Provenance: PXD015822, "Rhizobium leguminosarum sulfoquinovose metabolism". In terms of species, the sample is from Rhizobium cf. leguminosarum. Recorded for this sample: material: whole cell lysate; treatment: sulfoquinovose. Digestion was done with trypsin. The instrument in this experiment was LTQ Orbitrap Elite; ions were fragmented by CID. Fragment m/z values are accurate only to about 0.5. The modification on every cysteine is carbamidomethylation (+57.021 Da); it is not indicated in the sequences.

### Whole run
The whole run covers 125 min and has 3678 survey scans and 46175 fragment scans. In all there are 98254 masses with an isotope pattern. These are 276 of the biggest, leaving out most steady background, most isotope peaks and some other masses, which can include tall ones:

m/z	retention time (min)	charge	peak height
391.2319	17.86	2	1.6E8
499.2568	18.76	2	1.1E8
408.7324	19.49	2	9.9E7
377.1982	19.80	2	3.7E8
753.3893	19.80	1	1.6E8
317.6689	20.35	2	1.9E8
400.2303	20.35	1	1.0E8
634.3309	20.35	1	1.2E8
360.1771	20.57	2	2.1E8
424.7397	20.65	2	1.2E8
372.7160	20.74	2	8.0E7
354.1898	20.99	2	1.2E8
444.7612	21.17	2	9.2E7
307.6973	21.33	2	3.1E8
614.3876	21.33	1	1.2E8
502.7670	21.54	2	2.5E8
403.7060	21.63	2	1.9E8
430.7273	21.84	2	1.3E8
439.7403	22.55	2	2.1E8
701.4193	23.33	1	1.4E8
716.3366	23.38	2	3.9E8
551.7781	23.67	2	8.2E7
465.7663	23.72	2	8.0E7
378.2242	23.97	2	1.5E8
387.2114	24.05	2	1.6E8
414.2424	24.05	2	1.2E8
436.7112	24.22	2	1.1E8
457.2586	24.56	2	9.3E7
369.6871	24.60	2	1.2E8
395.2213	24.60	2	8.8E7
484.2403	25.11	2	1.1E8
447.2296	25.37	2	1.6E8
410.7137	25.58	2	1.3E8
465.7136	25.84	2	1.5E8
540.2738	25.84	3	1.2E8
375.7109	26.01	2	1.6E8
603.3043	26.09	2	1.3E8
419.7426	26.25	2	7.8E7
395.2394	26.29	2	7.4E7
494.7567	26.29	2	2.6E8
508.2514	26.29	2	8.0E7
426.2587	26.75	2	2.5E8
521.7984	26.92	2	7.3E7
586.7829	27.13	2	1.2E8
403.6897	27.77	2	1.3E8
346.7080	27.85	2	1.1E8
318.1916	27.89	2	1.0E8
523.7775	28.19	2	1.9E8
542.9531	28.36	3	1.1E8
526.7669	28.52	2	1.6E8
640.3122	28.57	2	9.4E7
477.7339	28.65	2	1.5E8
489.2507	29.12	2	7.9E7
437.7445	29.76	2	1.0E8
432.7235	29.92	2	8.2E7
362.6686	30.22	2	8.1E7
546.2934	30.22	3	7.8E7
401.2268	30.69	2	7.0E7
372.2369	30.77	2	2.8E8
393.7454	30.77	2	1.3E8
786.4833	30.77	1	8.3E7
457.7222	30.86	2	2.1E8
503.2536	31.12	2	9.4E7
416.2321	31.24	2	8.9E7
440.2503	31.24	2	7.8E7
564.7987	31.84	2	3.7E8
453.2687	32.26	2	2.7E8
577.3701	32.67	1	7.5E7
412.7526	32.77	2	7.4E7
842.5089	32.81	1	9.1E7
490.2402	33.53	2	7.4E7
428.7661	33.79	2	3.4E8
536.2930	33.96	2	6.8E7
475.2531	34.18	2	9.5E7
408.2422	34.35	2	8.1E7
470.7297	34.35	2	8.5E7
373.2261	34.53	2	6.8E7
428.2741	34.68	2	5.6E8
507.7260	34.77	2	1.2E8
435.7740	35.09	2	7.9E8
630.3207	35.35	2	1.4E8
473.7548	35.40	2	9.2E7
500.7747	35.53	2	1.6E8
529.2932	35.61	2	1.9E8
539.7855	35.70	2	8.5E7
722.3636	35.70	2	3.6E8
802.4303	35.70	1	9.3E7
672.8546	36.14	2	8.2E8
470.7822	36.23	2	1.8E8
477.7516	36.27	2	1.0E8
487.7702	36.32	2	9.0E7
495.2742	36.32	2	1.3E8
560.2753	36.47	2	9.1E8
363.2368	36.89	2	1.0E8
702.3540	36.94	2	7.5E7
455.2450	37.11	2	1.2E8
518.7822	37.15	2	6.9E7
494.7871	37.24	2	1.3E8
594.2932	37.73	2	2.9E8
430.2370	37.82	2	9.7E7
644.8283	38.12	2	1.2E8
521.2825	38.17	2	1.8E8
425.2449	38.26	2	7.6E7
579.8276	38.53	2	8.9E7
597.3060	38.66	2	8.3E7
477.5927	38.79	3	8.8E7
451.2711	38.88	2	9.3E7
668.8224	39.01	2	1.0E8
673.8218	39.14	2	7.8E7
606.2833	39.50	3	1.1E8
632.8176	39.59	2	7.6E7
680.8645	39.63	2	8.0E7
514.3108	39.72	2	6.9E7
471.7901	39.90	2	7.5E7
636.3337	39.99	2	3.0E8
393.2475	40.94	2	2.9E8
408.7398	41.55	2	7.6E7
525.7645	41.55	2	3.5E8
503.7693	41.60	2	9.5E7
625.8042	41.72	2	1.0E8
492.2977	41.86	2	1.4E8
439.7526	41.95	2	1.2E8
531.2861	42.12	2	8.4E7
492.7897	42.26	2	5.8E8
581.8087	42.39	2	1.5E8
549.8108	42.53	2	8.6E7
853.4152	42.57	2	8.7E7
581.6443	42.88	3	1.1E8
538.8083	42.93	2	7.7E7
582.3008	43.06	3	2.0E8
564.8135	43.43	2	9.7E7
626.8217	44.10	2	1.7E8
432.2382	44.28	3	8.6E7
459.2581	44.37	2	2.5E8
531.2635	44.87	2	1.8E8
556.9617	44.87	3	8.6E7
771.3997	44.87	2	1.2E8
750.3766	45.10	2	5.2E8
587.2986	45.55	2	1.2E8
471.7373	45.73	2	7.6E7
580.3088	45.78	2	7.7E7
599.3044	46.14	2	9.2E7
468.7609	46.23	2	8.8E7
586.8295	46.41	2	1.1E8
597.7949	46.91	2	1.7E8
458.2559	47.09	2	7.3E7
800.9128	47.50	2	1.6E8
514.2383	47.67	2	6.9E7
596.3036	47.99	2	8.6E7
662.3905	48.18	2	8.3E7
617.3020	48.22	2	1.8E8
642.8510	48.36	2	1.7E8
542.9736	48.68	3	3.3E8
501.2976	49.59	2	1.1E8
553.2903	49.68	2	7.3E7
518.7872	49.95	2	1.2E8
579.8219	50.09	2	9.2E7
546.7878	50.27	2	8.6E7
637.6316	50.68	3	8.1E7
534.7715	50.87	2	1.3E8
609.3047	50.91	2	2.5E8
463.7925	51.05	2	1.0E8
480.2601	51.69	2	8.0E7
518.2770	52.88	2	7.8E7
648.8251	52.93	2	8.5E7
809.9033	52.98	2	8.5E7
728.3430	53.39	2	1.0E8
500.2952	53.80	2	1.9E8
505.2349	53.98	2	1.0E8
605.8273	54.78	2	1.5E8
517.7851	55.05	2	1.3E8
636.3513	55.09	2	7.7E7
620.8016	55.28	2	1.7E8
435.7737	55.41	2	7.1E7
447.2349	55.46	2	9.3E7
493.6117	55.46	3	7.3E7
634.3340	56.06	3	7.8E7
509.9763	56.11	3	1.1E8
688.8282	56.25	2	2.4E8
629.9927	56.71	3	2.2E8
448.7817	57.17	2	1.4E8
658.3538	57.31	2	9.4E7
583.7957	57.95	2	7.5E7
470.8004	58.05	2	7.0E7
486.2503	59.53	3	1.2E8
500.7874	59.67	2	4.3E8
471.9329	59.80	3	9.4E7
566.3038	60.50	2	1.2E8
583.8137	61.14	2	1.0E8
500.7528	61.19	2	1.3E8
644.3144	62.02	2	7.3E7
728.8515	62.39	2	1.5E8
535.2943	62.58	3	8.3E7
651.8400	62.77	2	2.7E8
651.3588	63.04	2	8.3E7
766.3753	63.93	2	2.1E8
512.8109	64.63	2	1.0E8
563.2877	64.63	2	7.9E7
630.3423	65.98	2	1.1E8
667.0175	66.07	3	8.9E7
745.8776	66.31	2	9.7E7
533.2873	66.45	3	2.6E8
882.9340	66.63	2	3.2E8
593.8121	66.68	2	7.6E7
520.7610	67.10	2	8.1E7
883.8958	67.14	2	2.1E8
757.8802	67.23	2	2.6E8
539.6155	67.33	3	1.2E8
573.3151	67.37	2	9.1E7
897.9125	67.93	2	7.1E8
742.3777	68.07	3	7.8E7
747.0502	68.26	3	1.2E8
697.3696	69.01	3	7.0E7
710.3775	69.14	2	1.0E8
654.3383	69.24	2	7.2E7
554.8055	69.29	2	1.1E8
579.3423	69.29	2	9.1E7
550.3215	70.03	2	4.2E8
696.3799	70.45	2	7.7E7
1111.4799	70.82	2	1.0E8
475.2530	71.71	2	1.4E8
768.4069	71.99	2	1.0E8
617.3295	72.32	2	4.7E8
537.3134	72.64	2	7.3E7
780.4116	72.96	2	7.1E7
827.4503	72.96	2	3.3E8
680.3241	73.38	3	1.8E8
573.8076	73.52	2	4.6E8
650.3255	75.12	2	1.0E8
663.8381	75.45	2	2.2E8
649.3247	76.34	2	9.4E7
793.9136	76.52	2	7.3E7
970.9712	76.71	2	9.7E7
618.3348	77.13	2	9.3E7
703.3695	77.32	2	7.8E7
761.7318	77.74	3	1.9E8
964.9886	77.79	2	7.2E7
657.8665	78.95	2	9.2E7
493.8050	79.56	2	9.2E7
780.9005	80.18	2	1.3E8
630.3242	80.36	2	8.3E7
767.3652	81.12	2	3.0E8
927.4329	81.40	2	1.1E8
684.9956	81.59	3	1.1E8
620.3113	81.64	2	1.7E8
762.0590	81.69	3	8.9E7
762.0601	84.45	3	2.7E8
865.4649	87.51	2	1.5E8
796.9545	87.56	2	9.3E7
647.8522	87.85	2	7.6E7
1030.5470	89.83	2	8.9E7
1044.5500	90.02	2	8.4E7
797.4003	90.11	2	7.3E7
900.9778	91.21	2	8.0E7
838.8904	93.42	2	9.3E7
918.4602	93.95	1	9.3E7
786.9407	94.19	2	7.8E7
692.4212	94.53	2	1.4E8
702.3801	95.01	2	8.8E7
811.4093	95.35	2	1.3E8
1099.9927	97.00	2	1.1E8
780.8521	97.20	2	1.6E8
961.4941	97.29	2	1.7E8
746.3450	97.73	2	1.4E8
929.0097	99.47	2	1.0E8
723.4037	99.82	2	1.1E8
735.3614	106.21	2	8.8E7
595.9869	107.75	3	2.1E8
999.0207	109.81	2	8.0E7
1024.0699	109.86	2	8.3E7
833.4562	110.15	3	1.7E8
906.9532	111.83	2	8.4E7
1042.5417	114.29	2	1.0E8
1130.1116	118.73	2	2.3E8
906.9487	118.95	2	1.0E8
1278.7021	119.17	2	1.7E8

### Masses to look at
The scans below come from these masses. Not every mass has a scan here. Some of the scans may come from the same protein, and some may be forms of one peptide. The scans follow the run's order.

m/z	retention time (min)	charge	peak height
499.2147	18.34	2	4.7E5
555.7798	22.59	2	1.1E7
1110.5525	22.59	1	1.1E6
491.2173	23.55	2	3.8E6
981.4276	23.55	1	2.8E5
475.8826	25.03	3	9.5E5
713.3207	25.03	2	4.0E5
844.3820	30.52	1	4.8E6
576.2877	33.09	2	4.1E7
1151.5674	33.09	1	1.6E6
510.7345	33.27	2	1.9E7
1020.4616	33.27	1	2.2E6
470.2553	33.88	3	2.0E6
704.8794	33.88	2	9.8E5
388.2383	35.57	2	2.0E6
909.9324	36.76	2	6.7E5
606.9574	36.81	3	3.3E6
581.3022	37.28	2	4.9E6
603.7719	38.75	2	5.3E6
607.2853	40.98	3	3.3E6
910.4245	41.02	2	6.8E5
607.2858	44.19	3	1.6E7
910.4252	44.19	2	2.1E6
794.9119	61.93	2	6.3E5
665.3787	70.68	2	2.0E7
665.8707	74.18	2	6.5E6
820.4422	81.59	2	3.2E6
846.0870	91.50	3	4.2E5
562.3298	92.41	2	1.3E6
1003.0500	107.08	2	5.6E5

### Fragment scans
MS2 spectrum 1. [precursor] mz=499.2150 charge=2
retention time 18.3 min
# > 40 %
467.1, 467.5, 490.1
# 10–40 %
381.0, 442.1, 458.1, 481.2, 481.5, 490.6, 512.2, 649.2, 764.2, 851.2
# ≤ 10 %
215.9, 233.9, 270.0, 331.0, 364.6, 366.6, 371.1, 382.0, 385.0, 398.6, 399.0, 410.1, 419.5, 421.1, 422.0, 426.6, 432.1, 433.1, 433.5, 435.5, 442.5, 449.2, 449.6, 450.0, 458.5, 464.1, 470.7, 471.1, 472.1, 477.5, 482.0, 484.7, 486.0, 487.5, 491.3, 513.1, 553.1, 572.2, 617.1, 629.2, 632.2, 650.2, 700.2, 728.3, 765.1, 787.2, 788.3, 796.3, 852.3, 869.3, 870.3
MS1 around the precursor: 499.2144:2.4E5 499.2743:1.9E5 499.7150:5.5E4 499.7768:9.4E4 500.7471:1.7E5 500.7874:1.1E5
Potential peptides:
* GGSM[+15.9949]HMFSK (prob. 0.99)
Source protein: Pyruvate dehydrogenase E1 component subunit alpha (pdhA, A0A1B1C6N2, Rhizobium leguminosarum)
Fragment annotation: 381.0 -> y3, 512.2 -> y4, 649.2 -> y5, 796.3 -> y6, 442.1 -> y7^2, 486.0 -> b5, 617.1 -> b6, 764.2 -> b7, 851.2 -> b8, 632.2 -> y5-NH3, 331.0 -> b4-H2O, 458.1 -> a5, 490.1 -> parent-H2O^2, 382.0 -> y3 iso1, 513.1 -> y4 iso1, 650.2 -> y5 iso1, 765.1 -> b7 iso1, 852.3 -> b8 iso1

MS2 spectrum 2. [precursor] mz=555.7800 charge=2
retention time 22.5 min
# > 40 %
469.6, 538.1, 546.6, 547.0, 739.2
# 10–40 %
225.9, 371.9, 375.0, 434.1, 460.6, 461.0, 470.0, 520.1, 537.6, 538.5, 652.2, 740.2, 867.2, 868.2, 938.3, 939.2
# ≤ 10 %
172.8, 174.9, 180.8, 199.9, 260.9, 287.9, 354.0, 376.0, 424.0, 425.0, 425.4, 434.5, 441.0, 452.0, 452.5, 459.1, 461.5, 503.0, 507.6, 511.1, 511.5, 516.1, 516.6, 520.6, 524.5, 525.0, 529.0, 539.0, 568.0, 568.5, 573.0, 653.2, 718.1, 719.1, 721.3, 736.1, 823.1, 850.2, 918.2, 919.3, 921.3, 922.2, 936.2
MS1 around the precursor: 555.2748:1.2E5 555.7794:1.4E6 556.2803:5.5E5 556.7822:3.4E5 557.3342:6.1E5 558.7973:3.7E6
Potential peptides:
* ATAQSNYSLR (prob. 0.99)
Source protein: Pyruvate dehydrogenase E1 component subunit alpha (pdhA, A0A1B1C6N2, Rhizobium leguminosarum)
Fragment annotation: 174.9 -> y1, 287.9 -> y2, 375.0 -> y3, 538.1 -> y4, 652.2 -> y5, 739.2 -> y6, 867.2 -> y7, 434.1 -> y7^2, 938.3 -> y8, 469.6 -> y8^2, 371.9 -> b4, 459.1 -> b5, 573.0 -> b6, 736.1 -> b7, 823.1 -> b8, 936.2 -> b9, 721.3 -> y6-H2O, 425.0 -> y7-H2O^2, 921.3 -> y8-NH3, 460.6 -> y8-H2O^2, 225.9 -> b3-H2O, 354.0 -> b4-H2O, 441.0 -> b5-H2O, 718.1 -> b7-H2O, 719.1 -> b7-NH3, 918.2 -> b9-H2O, 919.3 -> b9-NH3, 520.1 -> y4-H2O or y9^2, 546.6 -> parent-H2O^2, 376.0 -> y3 iso1, 653.2 -> y5 iso1, 740.2 -> y6 iso1, 868.2 -> y7 iso1, 939.2 -> y8 iso1

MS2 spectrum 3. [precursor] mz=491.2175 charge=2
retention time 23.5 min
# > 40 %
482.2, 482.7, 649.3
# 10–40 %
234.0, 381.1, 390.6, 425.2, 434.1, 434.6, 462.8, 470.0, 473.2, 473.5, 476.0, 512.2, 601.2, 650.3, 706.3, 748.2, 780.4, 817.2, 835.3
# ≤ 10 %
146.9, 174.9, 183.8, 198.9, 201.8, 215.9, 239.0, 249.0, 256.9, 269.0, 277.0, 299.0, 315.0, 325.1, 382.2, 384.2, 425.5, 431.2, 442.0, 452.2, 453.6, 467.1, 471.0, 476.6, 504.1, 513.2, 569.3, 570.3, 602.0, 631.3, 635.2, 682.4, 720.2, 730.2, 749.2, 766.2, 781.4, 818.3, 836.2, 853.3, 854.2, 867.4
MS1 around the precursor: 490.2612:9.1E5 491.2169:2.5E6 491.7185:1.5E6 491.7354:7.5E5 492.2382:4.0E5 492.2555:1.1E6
Compared with scan 1, the neutral mass is about 16.00 Da lighter. The peaks in common include scan 1's y3, y4 and y5. Moved by the same mass: scan 1's b5 to 470.0, b6 to 601.2, b7 to 748.2, b8 to 835.3, y6 to 780.4.
Potential peptides:
* GGSMHMFSK (prob. 0.99)
Source protein: Pyruvate dehydrogenase E1 component subunit alpha (pdhA, A0A1B1C6N2, Rhizobium leguminosarum)
Fragment annotation: 146.9 -> y1, 234.0 -> y2, 381.1 -> y3, 512.2 -> y4, 256.9 -> y4^2, 649.3 -> y5, 780.4 -> y6, 390.6 -> y6^2, 867.4 -> y7, 434.1 -> y7^2, 462.8 -> y8^2, 470.0 -> b5, 601.2 -> b6, 748.2 -> b7, 835.3 -> b8, 631.3 -> y5-H2O, 315.0 -> b4-H2O, 452.2 -> b5-H2O, 730.2 -> b7-H2O, 817.2 -> b8-H2O, 482.2 -> parent-H2O^2, 382.2 -> y3 iso1, 471.0 -> b5 iso1, 513.2 -> y4 iso1, 602.0 -> b6 iso1, 650.3 -> y5 iso1, 749.2 -> b7 iso1, 781.4 -> y6 iso1, 818.3 -> b8-H2O iso1, 836.2 -> b8 iso1

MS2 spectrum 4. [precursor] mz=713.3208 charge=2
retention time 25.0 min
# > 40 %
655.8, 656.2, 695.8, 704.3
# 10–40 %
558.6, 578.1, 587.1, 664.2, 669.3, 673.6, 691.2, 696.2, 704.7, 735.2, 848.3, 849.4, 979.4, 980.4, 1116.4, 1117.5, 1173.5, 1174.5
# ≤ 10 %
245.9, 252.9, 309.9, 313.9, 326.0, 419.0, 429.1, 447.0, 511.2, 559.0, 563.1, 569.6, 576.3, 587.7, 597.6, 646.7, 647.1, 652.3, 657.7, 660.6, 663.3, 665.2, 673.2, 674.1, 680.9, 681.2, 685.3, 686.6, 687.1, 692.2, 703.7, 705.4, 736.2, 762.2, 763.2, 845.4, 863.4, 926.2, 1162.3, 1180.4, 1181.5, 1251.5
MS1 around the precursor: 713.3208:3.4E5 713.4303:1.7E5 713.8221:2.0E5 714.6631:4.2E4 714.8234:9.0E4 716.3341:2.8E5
Potential peptides:
* DHGHMLATGMEAR (prob. 0.99)
Source protein: Pyruvate dehydrogenase E1 component subunit alpha (pdhA, A0A1B1C6N2, Rhizobium leguminosarum)
Fragment annotation: 245.9 -> y2, 563.1 -> y5, 664.2 -> y6, 735.2 -> y7, 848.3 -> y8, 979.4 -> y9, 1116.4 -> y10, 558.6 -> y10^2, 1173.5 -> y11, 587.1 -> y11^2, 655.8 -> y12^2, 252.9 -> b2, 309.9 -> b3, 447.0 -> b4, 578.1 -> b5, 691.2 -> b6, 762.2 -> b7, 863.4 -> b8, 1180.4 -> b11, 1251.5 -> b12, 647.1 -> y6-NH3, 646.7 -> y12-H2O^2, 429.1 -> b4-H2O, 673.2 -> b6-H2O, 419.0 -> a4, 663.3 -> a6, 704.3 -> parent-H2O^2, 665.2 -> y6 iso1, 692.2 -> b6 iso1, 736.2 -> y7 iso1, 763.2 -> b7 iso1, 849.4 -> y8 iso1, 980.4 -> y9 iso1, 1117.5 -> y10 iso1, 1174.5 -> y11 iso1, 1181.5 -> b11 iso1

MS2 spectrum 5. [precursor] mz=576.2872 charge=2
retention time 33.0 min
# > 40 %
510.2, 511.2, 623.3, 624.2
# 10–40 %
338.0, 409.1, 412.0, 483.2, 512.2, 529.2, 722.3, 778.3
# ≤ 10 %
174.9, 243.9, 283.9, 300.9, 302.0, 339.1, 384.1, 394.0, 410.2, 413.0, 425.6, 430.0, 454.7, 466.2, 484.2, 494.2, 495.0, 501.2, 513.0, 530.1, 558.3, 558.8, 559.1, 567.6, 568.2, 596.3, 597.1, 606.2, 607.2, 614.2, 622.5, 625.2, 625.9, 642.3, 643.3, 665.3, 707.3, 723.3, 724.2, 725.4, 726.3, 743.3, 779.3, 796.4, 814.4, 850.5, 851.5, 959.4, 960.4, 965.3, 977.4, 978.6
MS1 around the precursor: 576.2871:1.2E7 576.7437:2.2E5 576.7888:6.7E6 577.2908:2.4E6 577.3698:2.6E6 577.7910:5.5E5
Potential peptides:
* EGDQVITAYR (prob. 0.99)
Source protein: Pyruvate dehydrogenase E1 component subunit alpha (pdhA, A0A1B1C6N2, Rhizobium leguminosarum)
Fragment annotation: 338.0 -> y2, 409.1 -> y3, 510.2 -> y4, 623.3 -> y5, 722.3 -> y6, 850.5 -> y7, 483.2 -> y8^2, 430.0 -> b4, 529.2 -> b5, 642.3 -> b6, 743.3 -> b7, 814.4 -> b8, 977.4 -> b9, 606.2 -> y5-NH3, 283.9 -> b3-H2O, 412.0 -> b4-H2O, 725.4 -> b7-H2O, 796.4 -> b8-H2O, 959.4 -> b9-H2O, 501.2 -> a5, 410.2 -> y3 iso1, 413.0 -> b4-H2O iso1, 530.1 -> b5 iso1, 643.3 -> b6 iso1, 723.3 -> y6 iso1, 978.6 -> b9 iso1

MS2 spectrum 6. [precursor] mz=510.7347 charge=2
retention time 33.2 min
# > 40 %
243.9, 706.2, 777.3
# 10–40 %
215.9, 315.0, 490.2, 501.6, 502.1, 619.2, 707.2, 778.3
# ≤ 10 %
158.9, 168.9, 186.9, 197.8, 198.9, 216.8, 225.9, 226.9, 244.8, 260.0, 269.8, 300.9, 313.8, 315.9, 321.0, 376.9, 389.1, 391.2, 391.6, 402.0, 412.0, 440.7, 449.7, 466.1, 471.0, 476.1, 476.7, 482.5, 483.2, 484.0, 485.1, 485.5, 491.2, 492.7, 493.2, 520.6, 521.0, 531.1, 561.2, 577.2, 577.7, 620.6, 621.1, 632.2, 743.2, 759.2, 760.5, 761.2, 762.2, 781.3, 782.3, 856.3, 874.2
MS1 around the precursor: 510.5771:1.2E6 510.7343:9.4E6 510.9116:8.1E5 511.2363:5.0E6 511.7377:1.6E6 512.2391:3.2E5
Potential peptides:
* GWASEDDLK (prob. 0.99)
Source protein: Pyruvate dehydrogenase E1 component subunit alpha (pdhA, A0A1B1C6N2, Rhizobium leguminosarum)
Fragment annotation: 260.0 -> y2, 490.2 -> y4, 619.2 -> y5, 706.2 -> y6, 777.3 -> y7, 389.1 -> y7^2, 243.9 -> b2, 315.0 -> b3, 402.0 -> b4, 761.2 -> b7, 759.2 -> y7-H2O, 225.9 -> b2-H2O, 743.2 -> b7-H2O, 215.9 -> a2, 501.6 -> parent-H2O^2, 158.9 -> imm(W), 491.2 -> y4 iso1, 707.2 -> y6 iso1, 762.2 -> b7 iso1, 778.3 -> y7 iso1

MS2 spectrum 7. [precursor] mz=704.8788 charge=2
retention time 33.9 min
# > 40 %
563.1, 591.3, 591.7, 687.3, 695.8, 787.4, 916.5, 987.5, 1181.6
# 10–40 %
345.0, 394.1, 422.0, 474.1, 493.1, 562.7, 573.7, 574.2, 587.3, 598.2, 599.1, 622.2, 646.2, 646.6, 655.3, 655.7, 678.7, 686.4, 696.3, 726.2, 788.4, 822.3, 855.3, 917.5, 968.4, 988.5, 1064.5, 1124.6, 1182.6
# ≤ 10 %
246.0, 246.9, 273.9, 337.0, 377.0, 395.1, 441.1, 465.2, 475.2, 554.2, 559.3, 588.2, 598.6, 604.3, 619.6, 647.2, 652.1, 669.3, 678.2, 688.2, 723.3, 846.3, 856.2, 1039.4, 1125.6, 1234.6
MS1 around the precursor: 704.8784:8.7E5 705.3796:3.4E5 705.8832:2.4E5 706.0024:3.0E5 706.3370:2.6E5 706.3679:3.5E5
Potential peptides:
* VQGHAETVLEAVR (prob. 0.99)
Source protein: thioredoxin-dependent peroxiredoxin (HLI17_17575, A0A7Y2W693, Rhizobium laguerreae)
Fragment annotation: 273.9 -> y2, 345.0 -> y3, 474.1 -> y4, 587.3 -> y5, 686.4 -> y6, 787.4 -> y7, 916.5 -> y8, 987.5 -> y9, 1124.6 -> y10, 563.1 -> y10^2, 1181.6 -> y11, 591.3 -> y11^2, 655.3 -> y12^2, 422.0 -> b4, 493.1 -> b5, 622.2 -> b6, 723.3 -> b7, 822.3 -> b8, 1064.5 -> b10, 1234.6 -> b12, 669.3 -> y6-NH3, 604.3 -> b6-H2O, 465.2 -> a5, 394.1 -> a4 or y7^2, 695.8 -> parent-H2O^2, 588.2 -> y5 iso1, 788.4 -> y7 iso1, 988.5 -> y9 iso1, 1125.6 -> y10 iso1, 1182.6 -> y11 iso1

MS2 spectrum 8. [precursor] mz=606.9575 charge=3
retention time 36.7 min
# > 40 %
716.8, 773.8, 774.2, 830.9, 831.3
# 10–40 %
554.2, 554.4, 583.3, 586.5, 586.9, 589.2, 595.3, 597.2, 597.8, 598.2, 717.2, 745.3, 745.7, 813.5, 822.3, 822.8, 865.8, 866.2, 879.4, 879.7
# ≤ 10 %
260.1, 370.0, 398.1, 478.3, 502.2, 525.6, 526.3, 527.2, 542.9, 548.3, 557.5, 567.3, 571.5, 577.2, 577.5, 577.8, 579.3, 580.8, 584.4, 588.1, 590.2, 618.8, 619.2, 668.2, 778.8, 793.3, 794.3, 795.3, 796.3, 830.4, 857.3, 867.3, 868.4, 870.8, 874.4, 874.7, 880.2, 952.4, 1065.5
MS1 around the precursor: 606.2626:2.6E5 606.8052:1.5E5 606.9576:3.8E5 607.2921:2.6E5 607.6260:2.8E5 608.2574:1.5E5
Potential peptides:
* ASNGGPVADFDRNEELK (prob. 0.99)
Source protein: a variant or close relative of Pyruvate dehydrogenase E1 component subunit alpha (pdhA, A0A1B1C6N2, Rhizobium leguminosarum)
Fragment annotation: 618.8 -> y10^2, 716.8 -> y12^2, 745.3 -> y13^2, 773.8 -> y14^2, 830.9 -> y15^2, 554.2 -> y15^3, 874.7 -> y16^2, 583.3 -> b7 or y9^2

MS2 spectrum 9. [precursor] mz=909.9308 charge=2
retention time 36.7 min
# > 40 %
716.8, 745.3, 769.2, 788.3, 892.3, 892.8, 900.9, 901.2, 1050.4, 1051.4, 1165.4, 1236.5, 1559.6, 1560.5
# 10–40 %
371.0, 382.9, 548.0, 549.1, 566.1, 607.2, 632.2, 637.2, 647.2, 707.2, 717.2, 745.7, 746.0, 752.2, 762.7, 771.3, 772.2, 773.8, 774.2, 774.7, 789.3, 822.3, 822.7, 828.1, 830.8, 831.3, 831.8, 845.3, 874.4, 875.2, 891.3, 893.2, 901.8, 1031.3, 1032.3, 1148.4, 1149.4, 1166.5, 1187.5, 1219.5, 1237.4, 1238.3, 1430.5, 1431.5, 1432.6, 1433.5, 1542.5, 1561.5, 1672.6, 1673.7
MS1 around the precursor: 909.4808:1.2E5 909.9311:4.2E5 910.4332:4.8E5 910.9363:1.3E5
The same neutral mass as scan 8, at another charge and at about the same time. The peaks in common include that scan's y12^2, y13^2, y14^2, y15^2 and y16^2.
Potential peptides:
* ASNGGPVADFDRNEELK (prob. 0.99)
Source protein: a variant or close relative of Pyruvate dehydrogenase E1 component subunit alpha (pdhA, A0A1B1C6N2, Rhizobium leguminosarum)
Fragment annotation: 632.2 -> y5, 788.3 -> y6, 1050.4 -> y8, 1165.4 -> y9, 1236.5 -> y10, 1432.6 -> y12, 716.8 -> y12^2, 745.3 -> y13^2, 773.8 -> y14^2, 831.3 -> y15^2, 874.4 -> y16^2, 769.2 -> b9, 1031.3 -> b11, 1187.5 -> b12, 1430.5 -> b14, 1559.6 -> b15, 1672.6 -> b16, 771.3 -> y6-NH3, 1148.4 -> y9-NH3, 1219.5 -> y10-NH3, 566.1 -> b7-NH3, 637.2 -> b8-NH3, 752.2 -> b9-NH3, 1542.5 -> b15-NH3, 901.2 -> parent-H2O^2, 772.2 -> y6-NH3 iso1, 789.3 -> y6 iso1, 1051.4 -> y8 iso1, 1166.5 -> y9 iso1, 1237.4 -> y10 iso1, 1431.5 -> b14 iso1, 1433.5 -> y12 iso1, 1560.5 -> b15 iso1

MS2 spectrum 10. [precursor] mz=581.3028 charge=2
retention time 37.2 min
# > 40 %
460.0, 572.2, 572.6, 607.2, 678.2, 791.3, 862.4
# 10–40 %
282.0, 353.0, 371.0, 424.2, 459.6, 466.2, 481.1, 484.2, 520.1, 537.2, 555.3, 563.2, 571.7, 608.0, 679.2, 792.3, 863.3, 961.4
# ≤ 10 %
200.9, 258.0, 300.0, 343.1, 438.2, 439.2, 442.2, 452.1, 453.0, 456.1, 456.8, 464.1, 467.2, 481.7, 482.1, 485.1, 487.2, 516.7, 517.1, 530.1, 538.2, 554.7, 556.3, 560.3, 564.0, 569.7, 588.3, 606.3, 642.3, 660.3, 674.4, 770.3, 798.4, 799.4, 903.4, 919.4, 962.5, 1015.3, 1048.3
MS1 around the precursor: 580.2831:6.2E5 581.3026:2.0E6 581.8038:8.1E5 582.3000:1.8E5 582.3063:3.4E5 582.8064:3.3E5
Potential peptides:
* LSVALASDEEK (prob. 0.99)
Source protein: thioredoxin-dependent peroxiredoxin (HLI17_17575, A0A7Y2W693, Rhizobium laguerreae)
Fragment annotation: 520.1 -> y4, 607.2 -> y5, 678.2 -> y6, 791.3 -> y7, 862.4 -> y8, 961.4 -> y9, 481.1 -> y9^2, 1048.3 -> y10, 200.9 -> b2, 300.0 -> b3, 371.0 -> b4, 484.2 -> b5, 555.3 -> b6, 642.3 -> b7, 1015.3 -> b10, 258.0 -> y2-H2O, 660.3 -> y6-H2O, 282.0 -> b3-H2O, 353.0 -> b4-H2O, 466.2 -> b5-H2O, 537.2 -> b6-H2O, 343.1 -> a4, 572.2 -> parent-H2O^2, 467.2 -> b5-H2O iso1, 485.1 -> b5 iso1, 538.2 -> b6-H2O iso1, 556.3 -> b6 iso1, 608.0 -> y5 iso1, 679.2 -> y6 iso1, 792.3 -> y7 iso1, 863.3 -> y8 iso1, 962.5 -> y9 iso1

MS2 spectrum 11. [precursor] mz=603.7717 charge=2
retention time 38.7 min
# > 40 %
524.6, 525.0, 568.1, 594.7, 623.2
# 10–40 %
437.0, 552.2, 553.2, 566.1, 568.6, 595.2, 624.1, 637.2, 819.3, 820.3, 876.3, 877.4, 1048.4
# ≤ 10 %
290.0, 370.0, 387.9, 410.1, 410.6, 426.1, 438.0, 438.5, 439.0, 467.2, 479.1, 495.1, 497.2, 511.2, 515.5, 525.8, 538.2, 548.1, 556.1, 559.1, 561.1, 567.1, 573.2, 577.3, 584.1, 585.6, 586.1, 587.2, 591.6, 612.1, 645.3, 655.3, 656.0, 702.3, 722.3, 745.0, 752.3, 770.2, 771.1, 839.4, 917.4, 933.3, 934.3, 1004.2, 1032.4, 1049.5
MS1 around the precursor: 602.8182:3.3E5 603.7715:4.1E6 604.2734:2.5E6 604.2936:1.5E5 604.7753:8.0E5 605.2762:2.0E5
Potential peptides:
* ASN[+0.9840]GGPVADFDR (prob. 0.98)
Source protein: Pyruvate dehydrogenase E1 component subunit alpha (pdhA, A0A1B1C6N2, Rhizobium leguminosarum)
Fragment annotation: 290.0 -> y2, 437.0 -> y3, 552.2 -> y4, 623.2 -> y5, 722.3 -> y6, 819.3 -> y7, 410.1 -> y7^2, 876.3 -> y8, 933.3 -> y9, 1048.4 -> y10, 524.6 -> y10^2, 568.1 -> y11^2, 584.1 -> b7, 655.3 -> b8, 770.2 -> b9, 917.4 -> b10, 1032.4 -> b11, 370.0 -> b5-H2O, 566.1 -> b7-H2O, 637.2 -> b8-H2O, 752.3 -> b9-H2O, 594.7 -> parent-H2O^2, 438.0 -> y3 iso1, 553.2 -> y4 iso1, 624.1 -> y5 iso1, 771.1 -> b9 iso1, 820.3 -> y7 iso1, 877.4 -> y8 iso1, 934.3 -> y9 iso1, 1049.5 -> y10 iso1

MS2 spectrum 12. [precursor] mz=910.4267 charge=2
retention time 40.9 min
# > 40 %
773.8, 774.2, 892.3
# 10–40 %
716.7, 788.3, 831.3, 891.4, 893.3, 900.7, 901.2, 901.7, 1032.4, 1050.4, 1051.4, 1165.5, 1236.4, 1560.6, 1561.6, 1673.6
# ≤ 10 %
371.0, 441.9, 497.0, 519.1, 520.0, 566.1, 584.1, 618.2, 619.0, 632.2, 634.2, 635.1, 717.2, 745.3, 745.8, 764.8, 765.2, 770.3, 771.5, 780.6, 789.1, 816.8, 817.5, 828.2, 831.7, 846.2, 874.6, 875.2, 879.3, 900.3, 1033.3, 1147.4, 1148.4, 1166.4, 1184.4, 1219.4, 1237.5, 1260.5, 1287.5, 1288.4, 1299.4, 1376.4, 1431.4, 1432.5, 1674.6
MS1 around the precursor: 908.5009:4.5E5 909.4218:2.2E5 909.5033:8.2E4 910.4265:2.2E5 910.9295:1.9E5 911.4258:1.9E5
Against scan 8, the neutral mass is about 0.99 Da heavier. Shared peaks include that scan's y12^2, y13^2, y14^2 and y15^2.
Potential peptides:
* ASN[+0.9840]GGPVADFDRNEELK (prob. 0.95)
Source protein: a variant or close relative of Pyruvate dehydrogenase E1 component subunit alpha (pdhA, A0A1B1C6N2, Rhizobium leguminosarum)
Fragment annotation: 632.2 -> y5, 788.3 -> y6, 1050.4 -> y8, 1165.5 -> y9, 1236.4 -> y10, 1432.5 -> y12, 717.2 -> y12^2, 745.3 -> y13^2, 773.8 -> y14^2, 831.3 -> y15^2, 584.1 -> b7, 1032.4 -> b11, 1431.4 -> b14, 1560.6 -> b15, 1673.6 -> b16, 1147.4 -> y9-H2O, 1219.4 -> y10-NH3, 764.8 -> y14-H2O^2, 371.0 -> b5-NH3, 566.1 -> b7-H2O, 900.3 -> b10-NH3, 901.2 -> parent-H2O^2, 789.1 -> y6 iso1, 1051.4 -> y8 iso1, 1166.4 -> y9 iso1, 1237.5 -> y10 iso1, 1561.6 -> b15 iso1, 1674.6 -> b16 iso1

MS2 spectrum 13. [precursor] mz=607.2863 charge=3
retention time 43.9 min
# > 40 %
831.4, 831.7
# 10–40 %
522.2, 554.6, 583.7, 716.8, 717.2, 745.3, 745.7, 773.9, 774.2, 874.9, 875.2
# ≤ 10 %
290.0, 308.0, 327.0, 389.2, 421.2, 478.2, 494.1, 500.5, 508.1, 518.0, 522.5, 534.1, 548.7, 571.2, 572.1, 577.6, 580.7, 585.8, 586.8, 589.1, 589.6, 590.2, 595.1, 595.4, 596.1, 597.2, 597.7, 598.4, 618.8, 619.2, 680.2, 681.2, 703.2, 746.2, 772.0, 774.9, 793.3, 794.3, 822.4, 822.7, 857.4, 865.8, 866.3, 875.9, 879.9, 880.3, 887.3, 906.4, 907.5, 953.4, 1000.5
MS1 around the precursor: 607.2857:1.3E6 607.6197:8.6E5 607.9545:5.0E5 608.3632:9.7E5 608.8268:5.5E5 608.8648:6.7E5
Potential peptides:
* ASNGGPVADFDRDEELK (prob. 0.90)
Source protein: Pyruvate dehydrogenase E1 component subunit alpha (pdhA, A0A1B1C6N2, Rhizobium leguminosarum)
Fragment annotation: 389.2 -> y3, 717.2 -> y12^2, 745.7 -> y13^2, 774.2 -> y14^2, 831.4 -> y15^2, 554.6 -> y15^3, 875.2 -> y16^2, 716.8 -> b14^2, 583.7 -> y9^2 or y16^3, 866.3 -> y16-H2O^2 or y16-NH3^2

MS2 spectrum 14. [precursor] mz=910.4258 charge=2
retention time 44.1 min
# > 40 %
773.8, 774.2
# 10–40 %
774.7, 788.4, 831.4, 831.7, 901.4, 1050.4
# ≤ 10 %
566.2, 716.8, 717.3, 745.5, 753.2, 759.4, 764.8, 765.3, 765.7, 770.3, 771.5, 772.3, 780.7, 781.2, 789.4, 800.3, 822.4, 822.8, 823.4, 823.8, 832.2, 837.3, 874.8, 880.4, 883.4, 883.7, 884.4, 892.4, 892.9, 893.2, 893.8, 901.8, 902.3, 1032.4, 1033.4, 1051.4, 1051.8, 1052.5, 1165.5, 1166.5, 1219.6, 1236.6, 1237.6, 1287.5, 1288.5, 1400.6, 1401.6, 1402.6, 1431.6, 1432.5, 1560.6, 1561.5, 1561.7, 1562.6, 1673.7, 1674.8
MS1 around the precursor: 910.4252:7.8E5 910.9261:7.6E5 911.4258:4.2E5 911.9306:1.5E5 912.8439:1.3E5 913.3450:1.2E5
Potential peptides:
* ASNGGPVADFDRDEELK (prob. 0.99)
Source protein: Pyruvate dehydrogenase E1 component subunit alpha (pdhA, A0A1B1C6N2, Rhizobium leguminosarum)
Fragment annotation: 1237.6 -> y10, 774.2 -> y14^2, 831.4 -> y15^2, 1431.6 -> b14, 1560.6 -> b15, 1673.7 -> b16, 1219.6 -> y10-H2O, 566.2 -> b7-NH3, 901.4 -> parent-H2O^2, 1432.5 -> b14 iso1, 1561.5 -> b15 iso1, 1674.8 -> b16 iso1

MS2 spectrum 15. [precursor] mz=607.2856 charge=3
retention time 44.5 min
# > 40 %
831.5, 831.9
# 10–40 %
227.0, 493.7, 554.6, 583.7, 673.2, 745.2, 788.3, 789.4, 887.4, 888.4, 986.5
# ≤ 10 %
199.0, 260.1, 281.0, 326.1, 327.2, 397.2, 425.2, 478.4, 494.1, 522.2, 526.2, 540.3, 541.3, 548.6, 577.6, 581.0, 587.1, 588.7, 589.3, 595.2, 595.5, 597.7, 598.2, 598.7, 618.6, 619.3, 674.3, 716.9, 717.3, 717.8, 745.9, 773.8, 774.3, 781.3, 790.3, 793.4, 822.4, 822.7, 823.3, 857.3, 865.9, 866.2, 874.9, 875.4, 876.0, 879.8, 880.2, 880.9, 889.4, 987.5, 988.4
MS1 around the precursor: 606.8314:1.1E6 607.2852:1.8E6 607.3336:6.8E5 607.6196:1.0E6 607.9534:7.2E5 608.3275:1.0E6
Same precursor as scan 13. Shared peaks include that scan's y12^2, y13^2, y14^2, y15^2 and y15^3.
Potential peptides:
* ASNGGPVADFDRDEELK (prob. 0.95)
Source protein: Pyruvate dehydrogenase E1 component subunit alpha (pdhA, A0A1B1C6N2, Rhizobium leguminosarum)
Fragment annotation: 619.3 -> y10^2, 717.3 -> y12^2, 745.9 -> y13^2, 774.3 -> y14^2, 831.5 -> y15^2, 554.6 -> y15^3, 887.4 -> y7-NH3, 583.7 -> y9^2 or y16^3, 888.4 -> y7-NH3 iso1

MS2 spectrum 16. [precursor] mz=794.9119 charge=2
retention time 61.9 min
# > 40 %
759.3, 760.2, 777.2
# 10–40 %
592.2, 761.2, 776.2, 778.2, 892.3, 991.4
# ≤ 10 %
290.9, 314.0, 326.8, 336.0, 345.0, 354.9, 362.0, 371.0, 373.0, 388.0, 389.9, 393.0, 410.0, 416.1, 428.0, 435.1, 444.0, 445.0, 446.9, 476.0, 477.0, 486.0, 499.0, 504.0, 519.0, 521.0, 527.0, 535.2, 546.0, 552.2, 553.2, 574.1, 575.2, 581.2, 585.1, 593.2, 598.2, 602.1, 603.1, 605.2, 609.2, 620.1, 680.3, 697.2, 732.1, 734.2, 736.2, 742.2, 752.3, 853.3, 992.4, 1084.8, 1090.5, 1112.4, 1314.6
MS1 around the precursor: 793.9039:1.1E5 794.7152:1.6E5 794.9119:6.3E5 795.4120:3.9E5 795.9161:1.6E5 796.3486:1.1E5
Potential peptides:
* IGQEAVVVGMQMAQK (prob. 0.99)
Source protein: Pyruvate dehydrogenase E1 component subunit alpha (pdhA, A0A1B1C6N2, Rhizobium leguminosarum)
Fragment annotation: 477.0 -> y4, 605.2 -> y5, 736.2 -> y6, 892.3 -> y8, 991.4 -> y9, 1090.5 -> y10, 428.0 -> b4, 499.0 -> b5, 598.2 -> b6, 697.2 -> b7, 853.3 -> b9, 1112.4 -> b11, 1314.6 -> b13, 776.2 -> y7-NH3, 410.0 -> b4-H2O, 680.3 -> b7-NH3, 992.4 -> y9 iso1

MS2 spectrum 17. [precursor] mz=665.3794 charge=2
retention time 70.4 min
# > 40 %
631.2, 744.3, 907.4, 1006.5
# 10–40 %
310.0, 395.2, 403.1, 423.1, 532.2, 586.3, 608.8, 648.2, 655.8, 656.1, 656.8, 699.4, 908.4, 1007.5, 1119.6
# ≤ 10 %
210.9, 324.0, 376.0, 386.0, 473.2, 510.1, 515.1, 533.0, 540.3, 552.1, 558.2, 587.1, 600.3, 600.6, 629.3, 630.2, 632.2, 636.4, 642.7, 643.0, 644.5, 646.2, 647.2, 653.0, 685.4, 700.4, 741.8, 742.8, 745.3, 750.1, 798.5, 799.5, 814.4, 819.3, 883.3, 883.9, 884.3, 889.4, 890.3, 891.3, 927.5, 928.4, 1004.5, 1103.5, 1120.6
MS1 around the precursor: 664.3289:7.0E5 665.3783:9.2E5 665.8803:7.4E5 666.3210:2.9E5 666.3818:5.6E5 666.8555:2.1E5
Potential peptides:
* LPIVYIVENNR (prob. 0.99)
Source protein: Pyruvate dehydrogenase E1 component subunit alpha (pdhA, A0A1B1C6N2, Rhizobium leguminosarum)
Fragment annotation: 403.1 -> y3, 532.2 -> y4, 631.2 -> y5, 744.3 -> y6, 907.4 -> y7, 1006.5 -> y8, 1119.6 -> y9, 608.8 -> y10^2, 324.0 -> b3, 423.1 -> b4, 586.3 -> b5, 699.4 -> b6, 798.5 -> b7, 927.5 -> b8, 386.0 -> y3-NH3, 515.1 -> y4-NH3, 889.4 -> y7-H2O, 890.3 -> y7-NH3, 395.2 -> a4, 656.1 -> parent-H2O^2, 533.0 -> y4 iso1, 587.1 -> b5 iso1, 632.2 -> y5 iso1, 700.4 -> b6 iso1, 745.3 -> y6 iso1, 799.5 -> b7 iso1, 891.3 -> y7-NH3 iso1, 908.4 -> y7 iso1, 928.4 -> b8 iso1, 1007.5 -> y8 iso1, 1120.6 -> y9 iso1

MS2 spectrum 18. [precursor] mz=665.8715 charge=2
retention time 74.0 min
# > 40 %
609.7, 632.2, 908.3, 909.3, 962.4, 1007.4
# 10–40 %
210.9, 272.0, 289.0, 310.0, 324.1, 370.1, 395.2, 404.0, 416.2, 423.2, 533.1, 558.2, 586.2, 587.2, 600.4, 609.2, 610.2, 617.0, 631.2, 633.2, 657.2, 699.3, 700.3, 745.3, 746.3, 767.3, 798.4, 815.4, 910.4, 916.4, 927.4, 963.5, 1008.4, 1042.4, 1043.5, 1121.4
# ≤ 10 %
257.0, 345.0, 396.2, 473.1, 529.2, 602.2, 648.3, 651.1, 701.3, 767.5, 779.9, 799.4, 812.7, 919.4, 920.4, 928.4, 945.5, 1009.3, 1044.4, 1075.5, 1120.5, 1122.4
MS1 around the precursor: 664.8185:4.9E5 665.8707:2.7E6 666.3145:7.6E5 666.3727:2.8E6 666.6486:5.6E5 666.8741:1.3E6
Against scan 17, this peptide measures about 0.98 Da heavier. The peaks in common include that scan's b3, b4, b5, b6, b7 and b8.
Potential peptides:
* LPIVYIVEN[+0.9840]NR (prob. 0.95)
Source protein: Pyruvate dehydrogenase E1 component subunit alpha (pdhA, A0A1B1C6N2, Rhizobium leguminosarum)
Fragment annotation: 289.0 -> y2, 404.0 -> y3, 533.1 -> y4, 632.2 -> y5, 745.3 -> y6, 908.3 -> y7, 1007.4 -> y8, 1120.5 -> y9, 609.7 -> y10^2, 210.9 -> b2, 324.1 -> b3, 423.2 -> b4, 586.2 -> b5, 699.3 -> b6, 798.4 -> b7, 927.4 -> b8, 1042.4 -> b9, 272.0 -> y2-NH3, 395.2 -> a4, 657.2 -> parent-H2O^2, 587.2 -> b5 iso1, 633.2 -> y5 iso1, 700.3 -> b6 iso1, 746.3 -> y6 iso1, 799.4 -> b7 iso1, 909.3 -> y7 iso1, 928.4 -> b8 iso1, 1008.4 -> y8 iso1, 1043.5 -> b9 iso1

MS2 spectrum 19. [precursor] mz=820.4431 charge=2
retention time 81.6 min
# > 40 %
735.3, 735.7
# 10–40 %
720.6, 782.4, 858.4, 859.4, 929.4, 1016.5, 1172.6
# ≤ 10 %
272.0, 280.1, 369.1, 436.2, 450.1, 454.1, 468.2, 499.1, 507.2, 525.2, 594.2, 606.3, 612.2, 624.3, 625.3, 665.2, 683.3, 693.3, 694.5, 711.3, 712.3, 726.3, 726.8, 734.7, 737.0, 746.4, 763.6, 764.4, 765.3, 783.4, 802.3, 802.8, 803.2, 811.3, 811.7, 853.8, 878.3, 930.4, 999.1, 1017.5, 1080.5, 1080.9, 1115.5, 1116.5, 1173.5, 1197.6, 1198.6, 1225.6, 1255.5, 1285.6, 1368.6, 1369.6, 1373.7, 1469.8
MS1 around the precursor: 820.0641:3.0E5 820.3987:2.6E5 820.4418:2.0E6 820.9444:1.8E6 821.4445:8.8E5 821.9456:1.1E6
Potential peptides:
* AVPSIGVSAPDFNLPR (prob. 0.99)
Source protein: thioredoxin-dependent peroxiredoxin (HLI17_17575, A0A7Y2W693, Rhizobium laguerreae)
Fragment annotation: 858.4 -> y7, 929.4 -> y8, 1016.5 -> y9, 1115.5 -> y10, 1172.6 -> y11, 735.3 -> y14^2, 525.2 -> b6, 624.3 -> b7, 711.3 -> b8, 782.4 -> b9, 1255.5 -> b13, 1368.6 -> b14, 726.3 -> y14-H2O^2, 450.1 -> b5-H2O, 606.3 -> b7-H2O, 693.3 -> b8-H2O, 764.4 -> b9-H2O, 683.3 -> a8, 625.3 -> b7 iso1, 712.3 -> b8 iso1, 765.3 -> b9-H2O iso1, 783.4 -> b9 iso1, 859.4 -> y7 iso1, 930.4 -> y8 iso1, 1017.5 -> y9 iso1, 1116.5 -> y10 iso1, 1173.5 -> y11 iso1, 1369.6 -> b14 iso1

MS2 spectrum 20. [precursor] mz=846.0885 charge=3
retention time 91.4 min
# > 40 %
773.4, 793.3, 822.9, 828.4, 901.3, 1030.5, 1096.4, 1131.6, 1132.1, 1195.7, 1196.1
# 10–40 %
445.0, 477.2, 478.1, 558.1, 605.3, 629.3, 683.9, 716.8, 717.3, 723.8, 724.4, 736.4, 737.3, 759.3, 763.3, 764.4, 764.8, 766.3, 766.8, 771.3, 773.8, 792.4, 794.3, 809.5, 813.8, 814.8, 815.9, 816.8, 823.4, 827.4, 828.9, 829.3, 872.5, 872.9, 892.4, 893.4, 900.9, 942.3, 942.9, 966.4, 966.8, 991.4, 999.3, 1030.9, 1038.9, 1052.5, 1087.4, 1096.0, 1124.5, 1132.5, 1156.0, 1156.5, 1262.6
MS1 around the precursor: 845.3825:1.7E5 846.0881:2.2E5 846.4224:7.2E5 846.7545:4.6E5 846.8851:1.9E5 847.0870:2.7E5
Against scan 16, the neutral mass is about 947.43 Da heavier. Recurring here: scan 16's y4, y5, y6, y8 and y9.
Potential peptides:
* IGGFCHLYIGQEAVVVGMQMAQK (prob. 0.90)
Source protein: Pyruvate dehydrogenase E1 component subunit alpha (pdhA, A0A1B1C6N2, Rhizobium leguminosarum)
Fragment annotation: 477.2 -> y4, 605.3 -> y5, 736.4 -> y6, 793.3 -> y7, 892.4 -> y8, 991.4 -> y9, 723.8 -> b13^2, 773.4 -> b14^2, 822.9 -> b15^2, 872.5 -> b16^2, 901.3 -> b17^2, 966.4 -> b18^2, 1030.5 -> b19^2, 1096.4 -> b20^2, 1131.6 -> b21^2, 1196.1 -> b22^2, 737.3 -> y6 iso1, 794.3 -> y7 iso1, 893.4 -> y8 iso1

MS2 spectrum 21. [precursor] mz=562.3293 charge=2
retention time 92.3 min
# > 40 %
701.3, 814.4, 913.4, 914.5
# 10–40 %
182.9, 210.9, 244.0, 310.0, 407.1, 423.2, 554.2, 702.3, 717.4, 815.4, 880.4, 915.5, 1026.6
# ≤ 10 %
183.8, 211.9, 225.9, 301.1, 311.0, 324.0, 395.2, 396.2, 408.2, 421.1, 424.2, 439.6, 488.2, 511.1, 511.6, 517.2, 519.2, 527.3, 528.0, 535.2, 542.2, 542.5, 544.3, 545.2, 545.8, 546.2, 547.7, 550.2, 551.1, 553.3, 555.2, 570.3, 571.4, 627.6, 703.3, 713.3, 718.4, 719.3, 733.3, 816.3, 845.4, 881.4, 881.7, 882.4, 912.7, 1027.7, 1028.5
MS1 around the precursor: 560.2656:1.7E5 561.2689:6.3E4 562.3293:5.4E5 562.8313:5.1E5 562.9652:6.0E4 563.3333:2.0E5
Potential peptides:
* PLVLFFYPK (prob. 0.99)
Source protein: thioredoxin-dependent peroxiredoxin (HLI17_17575, A0A7Y2W693, Rhizobium laguerreae)
Fragment annotation: 244.0 -> y2, 407.1 -> y3, 554.2 -> y4, 701.3 -> y5, 814.4 -> y6, 913.4 -> y7, 1026.6 -> y8, 210.9 -> b2, 310.0 -> b3, 423.2 -> b4, 570.3 -> b5, 717.4 -> b6, 880.4 -> b7, 395.2 -> a4, 408.2 -> y3 iso1, 424.2 -> b4 iso1, 555.2 -> y4 iso1, 702.3 -> y5 iso1, 718.4 -> b6 iso1, 815.4 -> y6 iso1, 881.4 -> b7 iso1, 914.5 -> y7 iso1, 1027.7 -> y8 iso1

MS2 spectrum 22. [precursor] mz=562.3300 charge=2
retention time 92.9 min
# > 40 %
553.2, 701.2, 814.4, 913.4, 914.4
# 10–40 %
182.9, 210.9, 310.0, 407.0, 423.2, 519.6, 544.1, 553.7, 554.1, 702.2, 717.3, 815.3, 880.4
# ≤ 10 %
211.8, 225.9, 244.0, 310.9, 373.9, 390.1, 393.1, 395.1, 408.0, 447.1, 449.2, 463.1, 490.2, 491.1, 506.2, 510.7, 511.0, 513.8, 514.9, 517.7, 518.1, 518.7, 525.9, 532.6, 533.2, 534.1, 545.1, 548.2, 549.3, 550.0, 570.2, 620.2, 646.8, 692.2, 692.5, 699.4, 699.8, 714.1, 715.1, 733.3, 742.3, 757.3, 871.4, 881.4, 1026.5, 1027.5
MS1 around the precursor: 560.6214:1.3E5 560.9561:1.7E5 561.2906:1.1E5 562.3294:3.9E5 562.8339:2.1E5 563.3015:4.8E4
Same precursor as scan 21. Shared peaks include scan 21's b6, b7, y2, y3, y5, y6, y7 and y8.
Potential peptides:
* PLVLFFYPK (prob. 0.99)
Source protein: thioredoxin-dependent peroxiredoxin (HLI17_17575, A0A7Y2W693, Rhizobium laguerreae)
Fragment annotation: 244.0 -> y2, 407.0 -> y3, 701.2 -> y5, 814.4 -> y6, 913.4 -> y7, 1026.5 -> y8, 513.8 -> y8^2, 210.9 -> b2, 310.0 -> b3, 423.2 -> b4, 570.2 -> b5, 717.3 -> b6, 880.4 -> b7, 390.1 -> y3-NH3, 553.2 -> parent-H2O^2, 408.0 -> y3 iso1, 702.2 -> y5 iso1, 815.3 -> y6 iso1, 881.4 -> b7 iso1, 914.4 -> y7 iso1, 1027.5 -> y8 iso1

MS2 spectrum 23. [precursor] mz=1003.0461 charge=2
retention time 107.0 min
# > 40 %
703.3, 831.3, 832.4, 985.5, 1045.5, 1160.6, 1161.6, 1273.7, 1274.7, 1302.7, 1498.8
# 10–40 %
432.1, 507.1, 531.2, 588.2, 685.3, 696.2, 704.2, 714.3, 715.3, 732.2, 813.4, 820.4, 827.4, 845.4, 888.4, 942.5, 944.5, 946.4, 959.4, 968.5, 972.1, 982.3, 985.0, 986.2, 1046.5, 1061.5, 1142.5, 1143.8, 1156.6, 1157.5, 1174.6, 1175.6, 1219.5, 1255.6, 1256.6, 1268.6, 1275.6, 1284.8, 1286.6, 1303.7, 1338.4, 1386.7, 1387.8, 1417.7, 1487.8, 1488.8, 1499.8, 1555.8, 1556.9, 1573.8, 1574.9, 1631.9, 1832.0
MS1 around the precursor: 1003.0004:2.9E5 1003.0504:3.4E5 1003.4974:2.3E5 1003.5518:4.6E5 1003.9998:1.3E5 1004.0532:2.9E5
Potential peptides:
* VFTGLTLLDTIQN[+0.9840]GVGSIR (prob. 0.99)
Source protein: Ribonucleoside-diphosphate reductase subunit beta (A4A59_33670, A0A154I8W0, Rhizobium leguminosarum)
Fragment annotation: 432.1 -> y4, 531.2 -> y5, 588.2 -> y6, 703.3 -> y7, 831.3 -> y8, 944.5 -> y9, 1045.5 -> y10, 1160.6 -> y11, 1273.7 -> y12, 1386.7 -> y13, 1487.8 -> y14, 845.4 -> b8, 1061.5 -> b10, 1174.6 -> b11, 1302.7 -> b12, 1417.7 -> b13, 1573.8 -> b15, 813.4 -> y8-H2O, 1255.6 -> y12-H2O, 714.3 -> b7-H2O, 827.4 -> b8-H2O, 942.5 -> b9-H2O, 1156.6 -> b11-H2O, 1284.8 -> b12-H2O, 1555.8 -> b15-H2O, 704.2 -> y7 iso1, 715.3 -> b7-H2O iso1, 832.4 -> y8 iso1, 1046.5 -> y10 iso1, 1157.5 -> b11-H2O iso1, 1161.6 -> y11 iso1, 1175.6 -> b11 iso1, 1274.7 -> y12 iso1, 1303.7 -> b12 iso1, 1387.8 -> y13 iso1, 1556.9 -> b15-H2O iso1, 1574.9 -> b15 iso1

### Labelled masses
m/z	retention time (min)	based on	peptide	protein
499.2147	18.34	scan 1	GGSM[+15.9949]HMFSK	pdhA
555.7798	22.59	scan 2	ATAQSNYSLR	pdhA
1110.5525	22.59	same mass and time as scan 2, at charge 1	ATAQSNYSLR	pdhA
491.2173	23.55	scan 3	GGSMHMFSK	pdhA
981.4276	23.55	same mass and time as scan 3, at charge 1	GGSMHMFSK	pdhA
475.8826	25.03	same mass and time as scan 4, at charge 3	DHGHMLATGMEAR	pdhA
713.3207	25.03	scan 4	DHGHMLATGMEAR	pdhA
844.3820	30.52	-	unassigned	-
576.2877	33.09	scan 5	EGDQVITAYR	pdhA
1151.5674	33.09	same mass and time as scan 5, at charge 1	EGDQVITAYR	pdhA
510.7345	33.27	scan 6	GWASEDDLK	pdhA
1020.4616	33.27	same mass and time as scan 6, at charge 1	GWASEDDLK	pdhA
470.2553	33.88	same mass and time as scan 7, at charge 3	VQGHAETVLEAVR	thioredoxin-dependent peroxiredoxin (A0A7Y2W693)
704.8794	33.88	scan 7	VQGHAETVLEAVR	thioredoxin-dependent peroxiredoxin (A0A7Y2W693)
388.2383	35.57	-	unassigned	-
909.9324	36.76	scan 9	ASNGGPVADFDRNEELK	a variant or close relative of pdhA
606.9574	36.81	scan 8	ASNGGPVADFDRNEELK	a variant or close relative of pdhA
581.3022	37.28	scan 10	LSVALASDEEK	thioredoxin-dependent peroxiredoxin (A0A7Y2W693)
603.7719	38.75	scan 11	ASN[+0.9840]GGPVADFDR	pdhA
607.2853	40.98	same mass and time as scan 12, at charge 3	ASN[+0.9840]GGPVADFDRNEELK	a variant or close relative of pdhA
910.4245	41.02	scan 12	ASN[+0.9840]GGPVADFDRNEELK	a variant or close relative of pdhA
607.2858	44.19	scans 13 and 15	ASNGGPVADFDRDEELK	pdhA
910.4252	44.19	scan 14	ASNGGPVADFDRDEELK	pdhA
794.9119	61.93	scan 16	IGQEAVVVGMQMAQK	pdhA
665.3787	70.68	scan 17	LPIVYIVENNR	pdhA
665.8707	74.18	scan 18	LPIVYIVEN[+0.9840]NR	pdhA
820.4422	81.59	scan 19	AVPSIGVSAPDFNLPR	thioredoxin-dependent peroxiredoxin (A0A7Y2W693)
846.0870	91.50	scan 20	IGGFCHLYIGQEAVVVGMQMAQK	pdhA
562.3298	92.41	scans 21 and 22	PLVLFFYPK	thioredoxin-dependent peroxiredoxin (A0A7Y2W693)
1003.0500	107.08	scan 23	VFTGLTLLDTIQN[+0.9840]GVGSIR	Ribonucleoside-diphosphate reductase subunit beta (A0A154I8W0)

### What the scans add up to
- Scans 1, 2, 3, 4, 5, 6, 8, 9, 11, 12, 13, 14, 15, 16, 17, 18 and 20: 11 peptides of Pyruvate dehydrogenase E1 component subunit alpha (pdhA, A0A1B1C6N2, Rhizobium leguminosarum) or of its close relatives.
- Scans 7, 10, 19, 21 and 22: 4 peptides of thioredoxin-dependent peroxiredoxin (HLI17_17575, A0A7Y2W693, Rhizobium laguerreae). These scans cover residues 2-17, 32-40, 87-97 and 141-153 of its 157 residues.